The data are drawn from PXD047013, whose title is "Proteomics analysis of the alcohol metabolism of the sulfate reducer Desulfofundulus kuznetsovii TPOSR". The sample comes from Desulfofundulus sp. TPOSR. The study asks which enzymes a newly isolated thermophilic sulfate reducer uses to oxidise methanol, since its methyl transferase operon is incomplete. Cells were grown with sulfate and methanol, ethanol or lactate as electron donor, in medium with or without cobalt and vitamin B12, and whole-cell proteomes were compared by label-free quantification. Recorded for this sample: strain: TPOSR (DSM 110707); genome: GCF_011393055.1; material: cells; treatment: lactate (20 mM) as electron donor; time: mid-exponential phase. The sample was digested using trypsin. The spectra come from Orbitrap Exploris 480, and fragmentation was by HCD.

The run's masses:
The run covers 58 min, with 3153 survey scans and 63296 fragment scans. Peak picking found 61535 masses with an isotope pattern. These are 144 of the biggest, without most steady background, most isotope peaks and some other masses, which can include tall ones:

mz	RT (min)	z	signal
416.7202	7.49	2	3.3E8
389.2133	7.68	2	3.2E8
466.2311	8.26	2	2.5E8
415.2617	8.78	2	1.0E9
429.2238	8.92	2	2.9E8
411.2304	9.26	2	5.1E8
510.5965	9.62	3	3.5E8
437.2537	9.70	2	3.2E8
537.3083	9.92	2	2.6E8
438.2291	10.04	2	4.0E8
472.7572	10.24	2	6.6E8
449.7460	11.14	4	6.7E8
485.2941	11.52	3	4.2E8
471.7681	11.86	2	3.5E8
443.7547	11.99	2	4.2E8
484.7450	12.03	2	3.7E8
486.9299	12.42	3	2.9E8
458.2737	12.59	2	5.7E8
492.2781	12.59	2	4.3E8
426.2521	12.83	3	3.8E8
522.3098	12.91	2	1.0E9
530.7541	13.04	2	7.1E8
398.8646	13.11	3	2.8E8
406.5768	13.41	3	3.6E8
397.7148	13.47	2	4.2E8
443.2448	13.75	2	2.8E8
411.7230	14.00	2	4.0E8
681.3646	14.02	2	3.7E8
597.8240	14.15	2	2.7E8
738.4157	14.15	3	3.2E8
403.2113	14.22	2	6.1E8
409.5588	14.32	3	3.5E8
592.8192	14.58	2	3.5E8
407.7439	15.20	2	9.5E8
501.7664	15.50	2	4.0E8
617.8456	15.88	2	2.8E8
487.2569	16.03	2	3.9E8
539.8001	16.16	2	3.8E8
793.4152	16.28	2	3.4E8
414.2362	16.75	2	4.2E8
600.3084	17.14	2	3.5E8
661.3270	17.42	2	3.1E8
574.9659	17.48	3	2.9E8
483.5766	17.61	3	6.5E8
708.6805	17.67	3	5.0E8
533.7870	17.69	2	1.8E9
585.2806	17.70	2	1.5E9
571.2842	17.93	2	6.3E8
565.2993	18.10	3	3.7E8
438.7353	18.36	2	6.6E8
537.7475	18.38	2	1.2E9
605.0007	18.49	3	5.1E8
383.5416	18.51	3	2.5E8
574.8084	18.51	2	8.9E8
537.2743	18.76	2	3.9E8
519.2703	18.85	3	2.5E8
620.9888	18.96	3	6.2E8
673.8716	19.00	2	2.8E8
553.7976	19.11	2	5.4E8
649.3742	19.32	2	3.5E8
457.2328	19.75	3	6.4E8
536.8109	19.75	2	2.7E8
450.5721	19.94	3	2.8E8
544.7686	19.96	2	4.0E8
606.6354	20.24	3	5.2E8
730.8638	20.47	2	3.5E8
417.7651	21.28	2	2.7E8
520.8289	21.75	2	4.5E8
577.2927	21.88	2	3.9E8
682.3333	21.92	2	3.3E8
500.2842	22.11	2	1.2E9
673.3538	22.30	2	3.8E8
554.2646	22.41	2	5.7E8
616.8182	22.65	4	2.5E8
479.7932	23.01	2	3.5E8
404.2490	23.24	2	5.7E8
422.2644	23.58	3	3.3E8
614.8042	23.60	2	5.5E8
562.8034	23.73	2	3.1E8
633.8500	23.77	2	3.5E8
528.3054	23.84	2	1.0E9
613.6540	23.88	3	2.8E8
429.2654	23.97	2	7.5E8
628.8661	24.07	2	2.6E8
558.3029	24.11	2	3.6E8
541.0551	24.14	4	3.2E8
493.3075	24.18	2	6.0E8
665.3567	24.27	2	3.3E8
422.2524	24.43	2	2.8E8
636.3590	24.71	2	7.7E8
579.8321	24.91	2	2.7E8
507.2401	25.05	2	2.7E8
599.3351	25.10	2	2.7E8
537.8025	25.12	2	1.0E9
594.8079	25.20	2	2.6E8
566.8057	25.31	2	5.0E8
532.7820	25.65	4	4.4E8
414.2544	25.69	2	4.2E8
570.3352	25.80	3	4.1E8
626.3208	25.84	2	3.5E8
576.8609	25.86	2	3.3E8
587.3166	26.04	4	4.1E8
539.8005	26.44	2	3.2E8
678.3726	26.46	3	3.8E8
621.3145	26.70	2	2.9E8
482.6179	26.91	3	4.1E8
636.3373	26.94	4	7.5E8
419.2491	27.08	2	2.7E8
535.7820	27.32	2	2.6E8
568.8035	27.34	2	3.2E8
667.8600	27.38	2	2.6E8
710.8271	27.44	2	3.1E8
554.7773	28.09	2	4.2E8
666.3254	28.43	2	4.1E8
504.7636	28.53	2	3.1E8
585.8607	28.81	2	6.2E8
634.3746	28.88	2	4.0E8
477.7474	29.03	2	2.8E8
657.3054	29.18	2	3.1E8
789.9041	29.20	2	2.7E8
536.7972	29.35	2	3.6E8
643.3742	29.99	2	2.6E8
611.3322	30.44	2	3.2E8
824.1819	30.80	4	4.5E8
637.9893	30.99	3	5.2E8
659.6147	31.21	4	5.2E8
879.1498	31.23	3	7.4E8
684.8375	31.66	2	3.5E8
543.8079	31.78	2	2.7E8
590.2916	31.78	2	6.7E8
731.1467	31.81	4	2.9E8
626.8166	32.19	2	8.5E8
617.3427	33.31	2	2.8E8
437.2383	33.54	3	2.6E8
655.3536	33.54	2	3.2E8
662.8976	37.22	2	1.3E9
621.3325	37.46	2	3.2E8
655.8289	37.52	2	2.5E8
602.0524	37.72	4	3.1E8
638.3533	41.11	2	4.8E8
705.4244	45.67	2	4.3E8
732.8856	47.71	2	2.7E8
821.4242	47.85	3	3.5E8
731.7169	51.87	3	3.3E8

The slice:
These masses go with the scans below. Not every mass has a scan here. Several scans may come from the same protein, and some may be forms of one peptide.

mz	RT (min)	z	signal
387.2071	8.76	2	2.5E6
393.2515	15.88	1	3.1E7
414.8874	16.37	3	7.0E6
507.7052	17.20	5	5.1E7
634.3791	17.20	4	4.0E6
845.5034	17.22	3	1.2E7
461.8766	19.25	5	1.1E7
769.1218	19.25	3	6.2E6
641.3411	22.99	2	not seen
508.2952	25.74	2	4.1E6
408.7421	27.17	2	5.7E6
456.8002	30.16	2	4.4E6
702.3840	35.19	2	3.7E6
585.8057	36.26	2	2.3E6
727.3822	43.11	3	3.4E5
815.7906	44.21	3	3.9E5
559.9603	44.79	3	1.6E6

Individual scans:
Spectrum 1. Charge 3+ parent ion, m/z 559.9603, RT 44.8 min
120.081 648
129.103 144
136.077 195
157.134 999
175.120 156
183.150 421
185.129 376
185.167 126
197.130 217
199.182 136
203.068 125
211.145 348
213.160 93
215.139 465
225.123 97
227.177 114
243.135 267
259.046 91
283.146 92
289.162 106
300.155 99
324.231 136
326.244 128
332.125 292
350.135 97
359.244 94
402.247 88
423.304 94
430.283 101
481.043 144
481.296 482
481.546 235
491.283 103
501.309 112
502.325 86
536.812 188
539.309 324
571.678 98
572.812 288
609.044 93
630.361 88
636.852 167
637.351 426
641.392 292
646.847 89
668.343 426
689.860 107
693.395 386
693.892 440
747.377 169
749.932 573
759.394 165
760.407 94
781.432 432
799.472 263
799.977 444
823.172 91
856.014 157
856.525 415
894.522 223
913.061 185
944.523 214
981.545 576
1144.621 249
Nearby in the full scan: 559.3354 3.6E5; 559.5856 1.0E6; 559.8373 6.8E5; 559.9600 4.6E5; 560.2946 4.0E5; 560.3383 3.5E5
Fragment annotation: 175.120 [y1 +R], 289.162 [y2 +N], 402.247 [y3 +L], 539.309 [y4 +H], 668.343 [y5 +E], 781.432 [y6 +L], 894.522 [y7 +L], 981.545 [y8 +S], 491.283 [y8++], 1144.621 [y9 +Y], 572.812 [y9++], 689.860 [y11++ +SF], 747.377 [y12++ +D], 185.129 [b2 +AL], 300.155 [b3 +D], 637.351 [y10-H2O++], 157.134 [a2], 332.125 [int(DSF-H2O)], 350.135 [int(DSF)], 120.081 [F immonium], 136.077 [Y immonium]
Interpretation: ALDSFYSLLEHLNR - very strong

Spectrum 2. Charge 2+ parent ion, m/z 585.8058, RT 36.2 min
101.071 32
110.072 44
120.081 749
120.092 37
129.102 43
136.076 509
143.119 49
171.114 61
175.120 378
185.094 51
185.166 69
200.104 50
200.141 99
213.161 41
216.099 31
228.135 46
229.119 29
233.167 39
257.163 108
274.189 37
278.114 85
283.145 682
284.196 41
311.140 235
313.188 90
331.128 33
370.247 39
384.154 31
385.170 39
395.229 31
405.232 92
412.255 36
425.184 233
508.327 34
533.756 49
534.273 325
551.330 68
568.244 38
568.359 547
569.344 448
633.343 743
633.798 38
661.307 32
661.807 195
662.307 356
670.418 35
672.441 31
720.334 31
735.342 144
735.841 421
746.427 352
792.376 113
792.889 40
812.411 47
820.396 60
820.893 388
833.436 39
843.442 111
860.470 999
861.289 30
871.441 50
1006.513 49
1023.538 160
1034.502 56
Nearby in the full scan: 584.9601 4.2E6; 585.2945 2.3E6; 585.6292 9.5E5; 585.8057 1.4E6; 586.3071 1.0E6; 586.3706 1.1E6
Fragment annotation: 175.120 [y1 +R], 274.189 [y2 +V], 405.232 [y3 +M], 534.273 [y4 +E], 633.343 [y5 +V], 746.427 [y6 +I], 860.470 [y7 +N], 1023.538 [y8 +Y], 311.140 [b2 +FY], 425.184 [b3 +N], 257.163 [y2-NH3], 843.442 [y7-NH3], 1006.513 [y8-NH3], 283.145 [a2], 185.166 [int(IV-CO)], 200.141 [int(NI-CO)], 213.161 [int(IV)], 228.135 [int(NI)], 229.119 [int(VE)], 278.114 [int(YN)], 120.081 [F immonium], 136.076 [Y immonium]
Interpretation: FYNIVEMVR - very strong

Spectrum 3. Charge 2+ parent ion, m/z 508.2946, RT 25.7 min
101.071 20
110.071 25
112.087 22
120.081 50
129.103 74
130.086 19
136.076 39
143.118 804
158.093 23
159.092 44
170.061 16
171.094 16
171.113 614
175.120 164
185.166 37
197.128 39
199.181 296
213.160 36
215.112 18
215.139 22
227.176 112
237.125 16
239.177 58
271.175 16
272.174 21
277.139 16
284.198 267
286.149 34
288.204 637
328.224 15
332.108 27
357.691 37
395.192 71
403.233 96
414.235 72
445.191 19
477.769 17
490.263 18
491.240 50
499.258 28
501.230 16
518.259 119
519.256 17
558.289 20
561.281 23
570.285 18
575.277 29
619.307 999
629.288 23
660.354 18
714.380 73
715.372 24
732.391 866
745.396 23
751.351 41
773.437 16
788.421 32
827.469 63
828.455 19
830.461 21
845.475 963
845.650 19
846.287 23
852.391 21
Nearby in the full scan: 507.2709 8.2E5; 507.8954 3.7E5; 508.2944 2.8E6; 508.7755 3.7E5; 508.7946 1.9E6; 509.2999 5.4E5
Fragment annotation: 175.120 [y1 +R], 288.204 [y2 +I], 403.233 [y3 +D], 518.259 [y4 +D], 619.307 [y5 +T], 732.391 [y6 +L], 845.475 [y7 +L], 171.113 [b2 +AV], 284.198 [b3 +L], 158.093 [y1-NH3], 271.175 [y2-NH3], 501.230 [y4-NH3], 714.380 [y6-H2O], 715.372 [y6-NH3], 357.691 [y6-H2O++], 827.469 [y7-H2O], 828.455 [y7-NH3], 414.235 [y7-H2O++], 143.118 [a2], 185.166 [int(VL-CO)], 197.128 [int(LT-H2O)], 199.181 [int(LL-CO)], 213.160 [int(VL)], 215.139 [int(LT)], 227.176 [int(LL)], 328.224 [int(LLT)], 332.108 [int(TDD)], 445.191 [int(LTDD)], 112.087 [R-NH3 immonium]
Interpretation: AVLLTDDIR - very strong

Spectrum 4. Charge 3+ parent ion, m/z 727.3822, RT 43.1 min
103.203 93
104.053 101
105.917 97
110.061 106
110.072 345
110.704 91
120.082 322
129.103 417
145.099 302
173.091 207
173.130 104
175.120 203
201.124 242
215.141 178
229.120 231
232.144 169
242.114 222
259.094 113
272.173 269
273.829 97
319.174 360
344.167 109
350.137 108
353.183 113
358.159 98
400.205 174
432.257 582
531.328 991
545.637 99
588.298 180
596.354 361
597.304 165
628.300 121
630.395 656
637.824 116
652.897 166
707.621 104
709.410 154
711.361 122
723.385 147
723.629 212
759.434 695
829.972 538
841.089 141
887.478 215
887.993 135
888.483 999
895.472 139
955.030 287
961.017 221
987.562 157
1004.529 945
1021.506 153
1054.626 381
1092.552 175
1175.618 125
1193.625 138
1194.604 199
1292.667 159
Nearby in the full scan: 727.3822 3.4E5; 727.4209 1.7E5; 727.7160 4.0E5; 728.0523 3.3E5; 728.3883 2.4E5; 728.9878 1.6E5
Fragment annotation: 175.120 [y1 +R], 232.144 [y2 +G], 319.174 [y3 +S], 432.257 [y4 +L], 531.328 [y5 +V], 630.395 [y6 +V], 759.434 [y7 +E], 888.483 [y8 +E], 987.562 [y9 +V], 829.972 [y15++], 887.478 [y16++ +D], 961.017 [y17++ +F], 1004.529 [y18++ +S], 173.091 [b2 +AT], 1021.506 [b9], 1092.552 [b10 +A], 597.304 [b11++ +T], 1292.667 [b12 +V], 711.361 [b13++ +E], 242.114 [b3-H2O], 588.298 [b11-H2O++], 637.824 [b12-H2O++], 145.099 [a2], 173.130 [int(TV-CO)], 201.124 [int(TV)], 229.120 [int(VE)], 259.094 [int(EE)], 350.137 [int(SFD)], 120.082 [F immonium]
Interpretation: ATSFDVRFPATVEEVVLSGR - strong

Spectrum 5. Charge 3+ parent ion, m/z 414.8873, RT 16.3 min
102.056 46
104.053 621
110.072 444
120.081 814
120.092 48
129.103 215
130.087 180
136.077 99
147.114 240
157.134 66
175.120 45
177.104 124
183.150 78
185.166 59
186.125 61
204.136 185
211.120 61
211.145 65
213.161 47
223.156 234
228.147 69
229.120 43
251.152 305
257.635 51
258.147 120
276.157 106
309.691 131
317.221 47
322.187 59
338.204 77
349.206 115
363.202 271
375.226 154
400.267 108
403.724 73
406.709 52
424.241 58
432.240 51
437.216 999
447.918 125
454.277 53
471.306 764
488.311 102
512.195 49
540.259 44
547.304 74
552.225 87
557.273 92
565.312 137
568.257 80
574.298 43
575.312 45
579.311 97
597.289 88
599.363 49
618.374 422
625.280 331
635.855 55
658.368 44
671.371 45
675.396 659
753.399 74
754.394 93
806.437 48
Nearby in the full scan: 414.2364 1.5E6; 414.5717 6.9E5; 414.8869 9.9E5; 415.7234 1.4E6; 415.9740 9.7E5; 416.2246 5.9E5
Fragment annotation: 147.114 [y1 +K], 400.267 [y3 +RP], 471.306 [y4 +A], 618.374 [y5 +F], 309.691 [y5++], 675.396 [y6 +G], 338.204 [y6++], 806.437 [y7 +M], 403.724 [y7++], 251.152 [b2 +HL], 322.187 [b3 +A], 437.216 [b4 +D], 568.257 [b5 +M], 625.280 [b6 +G], 129.103 [y1-H2O], 130.087 [y1-NH3], 454.277 [y4-NH3], 658.368 [y6-NH3], 540.259 [b10-NH3++], 223.156 [a2], 228.147 [int(AR)], 432.240 [int(GFAR)], 104.053 [M immonium], 110.072 [H immonium], 120.081 [F immonium]
Interpretation: HLADMGFARPK - very strong

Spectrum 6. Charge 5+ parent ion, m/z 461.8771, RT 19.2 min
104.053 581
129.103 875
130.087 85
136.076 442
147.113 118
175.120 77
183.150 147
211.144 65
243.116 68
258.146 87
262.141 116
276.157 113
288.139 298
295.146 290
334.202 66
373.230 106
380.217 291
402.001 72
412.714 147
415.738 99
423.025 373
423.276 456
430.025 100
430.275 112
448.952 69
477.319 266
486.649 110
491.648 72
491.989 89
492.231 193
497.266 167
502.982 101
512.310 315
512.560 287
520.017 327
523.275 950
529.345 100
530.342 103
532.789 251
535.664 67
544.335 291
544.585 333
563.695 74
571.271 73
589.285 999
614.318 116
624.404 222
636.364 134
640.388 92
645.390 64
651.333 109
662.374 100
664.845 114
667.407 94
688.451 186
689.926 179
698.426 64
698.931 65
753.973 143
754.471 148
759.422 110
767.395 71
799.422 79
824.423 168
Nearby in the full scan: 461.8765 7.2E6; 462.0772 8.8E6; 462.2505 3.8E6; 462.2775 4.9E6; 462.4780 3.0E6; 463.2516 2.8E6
Fragment annotation: 147.113 [y1 +K], 276.157 [y2 +E], 492.231 [y4 +SE], 589.285 [y5 +P], 295.146 [y5++], 799.422 [y7 +PL], 373.230 [b3 +MKI], 640.388 [b11++], 689.926 [b12++ +V], 753.973 [b13++ +K], 502.982 [b13+++], 129.103 [y1-H2O], 130.087 [y1-NH3], 258.146 [y2-H2O], 571.271 [y5-H2O], 243.116 [b2-NH3], 512.310 [b4-NH3], 104.053 [M immonium], 754.471 [b13++ iso1]
Interpretation: MKIRPLGERVVVKPLPSEEK - strong

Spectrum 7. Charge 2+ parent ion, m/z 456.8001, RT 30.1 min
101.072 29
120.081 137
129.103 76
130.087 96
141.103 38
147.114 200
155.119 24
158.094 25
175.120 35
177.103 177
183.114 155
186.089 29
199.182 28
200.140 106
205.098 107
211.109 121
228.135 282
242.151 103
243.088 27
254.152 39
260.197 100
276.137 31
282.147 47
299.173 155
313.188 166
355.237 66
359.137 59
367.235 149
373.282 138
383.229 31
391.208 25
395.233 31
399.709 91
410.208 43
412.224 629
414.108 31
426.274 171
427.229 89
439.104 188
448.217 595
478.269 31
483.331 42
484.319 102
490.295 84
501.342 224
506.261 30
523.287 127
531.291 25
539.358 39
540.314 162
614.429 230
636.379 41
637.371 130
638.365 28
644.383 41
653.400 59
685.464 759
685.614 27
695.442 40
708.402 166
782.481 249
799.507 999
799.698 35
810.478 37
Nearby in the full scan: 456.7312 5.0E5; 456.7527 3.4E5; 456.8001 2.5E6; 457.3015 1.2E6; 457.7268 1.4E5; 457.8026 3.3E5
Fragment annotation: 147.114 [y1 +K], 260.197 [y2 +I], 373.282 [y3 +L], 501.342 [y4 +Q], 614.429 [y5 +L], 685.464 [y6 +A], 799.507 [y7 +N], 228.135 [b2 +IN], 299.173 [b3 +A], 540.314 [b5 +LQ], 653.400 [b6 +L], 129.103 [y1-H2O], 130.087 [y1-NH3], 483.331 [y4-H2O], 484.319 [y4-NH3], 782.481 [y7-NH3], 211.109 [b2-NH3], 282.147 [b3-NH3], 395.233 [b4-NH3], 523.287 [b5-NH3], 636.379 [b6-NH3], 200.140 [a2], 158.094 [int(NA-CO)], 186.089 [int(NA)], 242.151 [int(LQ)], 313.188 [int(ALQ)], 355.237 [int(LQL)], 426.274 [int(ALQL)], 427.229 [int(NALQ)], 101.072 [Q immonium]
Interpretation: INALQLIK - very strong

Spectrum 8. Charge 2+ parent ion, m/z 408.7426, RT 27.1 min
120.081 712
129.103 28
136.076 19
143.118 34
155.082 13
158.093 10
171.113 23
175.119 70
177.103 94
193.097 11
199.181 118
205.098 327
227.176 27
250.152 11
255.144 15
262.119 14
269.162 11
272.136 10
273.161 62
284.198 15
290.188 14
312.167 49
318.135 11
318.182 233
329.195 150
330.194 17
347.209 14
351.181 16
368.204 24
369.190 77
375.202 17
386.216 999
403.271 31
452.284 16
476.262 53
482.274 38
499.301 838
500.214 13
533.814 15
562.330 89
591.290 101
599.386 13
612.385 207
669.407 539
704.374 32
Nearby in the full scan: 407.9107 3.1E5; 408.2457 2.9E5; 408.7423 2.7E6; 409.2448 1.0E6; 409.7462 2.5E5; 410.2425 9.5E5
Fragment annotation: 175.119 [y1 +R], 329.195 [y3 +PG], 386.216 [y4 +G], 499.301 [y5 +L], 250.152 [y5++], 612.385 [y6 +L], 669.407 [y7 +G], 205.098 [b2 +FG], 318.182 [b3 +L], 158.093 [y1-NH3], 312.167 [y3-NH3], 368.204 [y4-H2O], 369.190 [y4-NH3], 482.274 [y5-NH3], 177.103 [a2], 290.188 [a3], 143.118 [int(GL-CO)], 155.082 [int(GP)], 171.113 [int(GL)], 199.181 [int(LL-CO)], 227.176 [int(LL)], 284.198 [int(GLL)], 120.081 [F immonium]
Interpretation: FGLLGPGR - very strong

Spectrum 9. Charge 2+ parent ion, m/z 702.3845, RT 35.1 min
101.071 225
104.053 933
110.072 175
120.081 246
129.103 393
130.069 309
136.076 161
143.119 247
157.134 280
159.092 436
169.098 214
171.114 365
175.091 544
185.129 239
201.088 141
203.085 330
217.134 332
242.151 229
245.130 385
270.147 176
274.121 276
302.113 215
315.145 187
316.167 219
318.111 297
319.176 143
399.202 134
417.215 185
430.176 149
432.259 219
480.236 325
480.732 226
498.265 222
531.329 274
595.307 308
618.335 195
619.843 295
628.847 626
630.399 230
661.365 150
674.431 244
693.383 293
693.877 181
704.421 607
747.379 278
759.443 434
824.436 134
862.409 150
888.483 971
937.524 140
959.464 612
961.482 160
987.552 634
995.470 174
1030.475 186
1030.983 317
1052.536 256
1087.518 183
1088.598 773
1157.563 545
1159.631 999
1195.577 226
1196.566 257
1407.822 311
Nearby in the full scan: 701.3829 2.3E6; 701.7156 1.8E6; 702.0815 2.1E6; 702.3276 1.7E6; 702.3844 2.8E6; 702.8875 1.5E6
Against scan 4, this peptide measures about 776.37 Da lighter. Recurring here: that scan's y3, y4, y5, y6, y7, y8 and y9. Moved by the same mass: scan 4's b9 to 245.130 (b2 here).
Fragment annotation: 319.176 [y3 +SGR], 432.259 [y4 +L], 531.329 [y5 +V], 630.399 [y6 +V], 759.443 [y7 +E], 888.483 [y8 +E], 987.552 [y9 +V], 1088.598 [y10 +T], 1159.631 [y11 +A], 628.847 [y12++ +P], 245.130 [b2 +FP], 316.167 [b3 +A], 417.215 [b4 +T], 619.843 [y12-H2O++], 399.202 [b4-H2O], 217.134 [a2], 693.383 [precursor-H2O++], 693.877 [precursor-NH3++], 270.147 [int(PAT)], 120.081 [F immonium]
Interpretation: FPATVEEVVLSGR - very strong

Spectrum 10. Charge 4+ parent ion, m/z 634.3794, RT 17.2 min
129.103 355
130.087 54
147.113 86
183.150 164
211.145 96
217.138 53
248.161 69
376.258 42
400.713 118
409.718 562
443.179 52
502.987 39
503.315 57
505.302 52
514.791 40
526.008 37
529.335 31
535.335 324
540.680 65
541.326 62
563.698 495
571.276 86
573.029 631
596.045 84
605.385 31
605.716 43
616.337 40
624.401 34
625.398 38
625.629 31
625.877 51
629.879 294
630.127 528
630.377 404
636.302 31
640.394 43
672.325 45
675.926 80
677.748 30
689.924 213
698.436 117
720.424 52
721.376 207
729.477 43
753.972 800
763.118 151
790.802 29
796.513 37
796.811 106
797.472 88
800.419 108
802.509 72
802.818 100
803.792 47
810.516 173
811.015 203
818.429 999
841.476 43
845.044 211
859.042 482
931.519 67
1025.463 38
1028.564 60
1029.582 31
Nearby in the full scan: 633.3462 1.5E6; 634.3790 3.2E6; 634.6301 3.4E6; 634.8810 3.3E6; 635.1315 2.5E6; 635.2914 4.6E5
Relative to scan 6, the neutral mass is about 229.14 Da heavier. Shared peaks include scan 6's b11++, b12++, b13++, b13+++ and y1. Moved by the same mass, divided by the ion's charge: that scan's y2 to 505.302 (y4 here), y4 to 721.376 (y6 here), y5 to 818.429 (y7 here), y5++ to 409.718 (y7++ here), y7 to 1028.564 (y9 here).
Fragment annotation: 147.113 [y1 +K], 248.161 [y2 +T], 376.258 [y3 +K], 505.302 [y4 +E], 721.376 [y6 +SE], 818.429 [y7 +P], 409.718 [y7++], 931.519 [y8 +L], 1028.564 [y9 +P], 514.791 [y9++], 529.335 [b4], 541.326 [b9++], 640.394 [b11++ +VV], 689.924 [b12++ +V], 753.972 [b13++ +K], 502.987 [b13+++], 802.509 [b14++ +P], 535.335 [b14+++], 859.042 [b15++ +L], 573.029 [b15+++], 605.385 [b16+++ +P], 720.424 [b19+++ +SEE], 763.118 [b20+++ +K], 796.811 [b21+++ +T], 129.103 [y1-H2O], 130.087 [y1-NH3], 616.337 [y5-H2O], 800.419 [y7-H2O], 400.713 [y7-H2O++], 629.879 [precursor-H2O++++], 630.127 [precursor-NH3++++], 183.150 [int(PL-CO)], 211.145 [int(PL)], 443.179 [int(PSEE)], 571.276 [int(PSEEK)], 672.325 [int(PSEEKT)], 605.716 [b16+++ iso1], 630.377 [precursor-NH3++++ iso1]
Interpretation: MKIRPLGERVVVKPLPSEEKTK - very strong

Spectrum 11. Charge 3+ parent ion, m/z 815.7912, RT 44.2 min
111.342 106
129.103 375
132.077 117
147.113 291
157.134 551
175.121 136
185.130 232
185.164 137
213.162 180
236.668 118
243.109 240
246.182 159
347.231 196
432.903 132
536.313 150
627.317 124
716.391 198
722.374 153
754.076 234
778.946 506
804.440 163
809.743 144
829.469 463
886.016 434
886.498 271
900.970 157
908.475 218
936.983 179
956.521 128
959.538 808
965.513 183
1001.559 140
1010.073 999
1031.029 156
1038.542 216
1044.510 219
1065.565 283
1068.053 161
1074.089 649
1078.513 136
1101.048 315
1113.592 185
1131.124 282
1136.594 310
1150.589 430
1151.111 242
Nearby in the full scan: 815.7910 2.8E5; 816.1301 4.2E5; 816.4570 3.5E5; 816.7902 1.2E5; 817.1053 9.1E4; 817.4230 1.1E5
Fragment annotation: 147.113 [y1 +K], 246.182 [y2 +V], 347.231 [y3 +T], 778.946 [y13++], 829.469 [y14++ +T], 886.016 [y15++ +I], 959.538 [y16++ +F], 1010.073 [y17++ +T], 1074.089 [y18++ +Q], 1131.124 [y19++ +N], 185.130 [b2 +AL], 936.983 [b16++], 129.103 [y1-H2O], 1001.559 [y17-NH3++], 157.134 [a2], 243.109 [int(NQ)]
Interpretation: ALNQTFITPLEREDIMLLTVK - very strong

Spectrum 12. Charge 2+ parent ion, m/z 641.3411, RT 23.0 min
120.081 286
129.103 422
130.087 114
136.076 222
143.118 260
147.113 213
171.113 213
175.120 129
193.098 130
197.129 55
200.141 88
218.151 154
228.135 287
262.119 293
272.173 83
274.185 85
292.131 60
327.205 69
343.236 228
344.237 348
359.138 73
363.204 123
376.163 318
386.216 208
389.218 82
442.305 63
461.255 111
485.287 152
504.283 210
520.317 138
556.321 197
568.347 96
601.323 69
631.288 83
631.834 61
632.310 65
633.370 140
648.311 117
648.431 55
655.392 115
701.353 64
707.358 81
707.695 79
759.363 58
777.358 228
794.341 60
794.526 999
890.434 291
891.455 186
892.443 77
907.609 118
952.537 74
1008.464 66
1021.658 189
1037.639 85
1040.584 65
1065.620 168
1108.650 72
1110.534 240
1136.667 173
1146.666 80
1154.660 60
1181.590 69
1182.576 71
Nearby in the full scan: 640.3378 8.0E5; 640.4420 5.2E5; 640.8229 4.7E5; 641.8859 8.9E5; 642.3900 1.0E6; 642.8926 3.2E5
Fragment annotation: none made
Interpretation: not identified

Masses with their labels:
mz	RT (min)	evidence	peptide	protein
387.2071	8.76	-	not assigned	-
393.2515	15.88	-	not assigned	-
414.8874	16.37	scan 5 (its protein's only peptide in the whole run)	HLADMGFARPK	Flavin reductase like domain-containing protein (A0A1M6F053) (rests on one peptide)
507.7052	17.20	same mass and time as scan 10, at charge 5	MKIRPLGERVVVKPLPSEEKTK	groES
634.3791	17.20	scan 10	MKIRPLGERVVVKPLPSEEKTK	groES
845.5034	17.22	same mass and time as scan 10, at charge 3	MKIRPLGERVVVKPLPSEEKTK	groES
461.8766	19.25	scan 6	MKIRPLGERVVVKPLPSEEK	groES
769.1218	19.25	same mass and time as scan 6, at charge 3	MKIRPLGERVVVKPLPSEEK	groES
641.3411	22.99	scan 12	not assigned	-
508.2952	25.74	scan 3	AVLLTDDIR	Predicted nucleic acid-binding protein, contains PIN domain (A0A1M6JJI7)
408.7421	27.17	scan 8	FGLLGPGR	Zinc transport system ATP-binding protein (A0A1M6HM02)
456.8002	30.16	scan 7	INALQLIK	Predicted nucleic acid-binding protein, contains PIN domain (A0A1M6JJI7)
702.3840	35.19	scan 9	FPATVEEVVLSGR	Zinc transport system ATP-binding protein (A0A1M6HM02)
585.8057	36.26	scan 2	FYNIVEMVR	thrB
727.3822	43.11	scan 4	ATSFDVRFPATVEEVVLSGR	Zinc transport system ATP-binding protein (A0A1M6HM02)
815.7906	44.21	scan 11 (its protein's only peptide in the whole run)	ALNQTFITPLEREDIMLLTVK	DUF47 domain-containing protein (A0A1M6IZL8) (rests on one peptide)
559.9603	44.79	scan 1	ALDSFYSLLEHLNR	Zinc transport system ATP-binding protein (A0A1M6HM02)

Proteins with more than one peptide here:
- Scans 1, 4, 8 and 9: 4 peptides of Zinc transport system ATP-binding protein (SAMN02745219_02044, A0A1M6HM02, Desulfofundulus thermosubterraneus). These scans cover residues 84-111 and 175-188 of its 248 residues.
- Scans 3 and 7: 2 peptides of Predicted nucleic acid-binding protein, contains PIN domain (SAMN02745219_02625, A0A1M6JJI7, Desulfofundulus thermosubterraneus). These scans cover residues 20-27 and 100-108 of its 167 residues.
- Scans 6 and 10: 2 peptides of Co-chaperonin GroES (groES, A0A1M6E6F8, Desulfofundulus thermosubterraneus). These scans cover residues 1-22 of its 96 residues.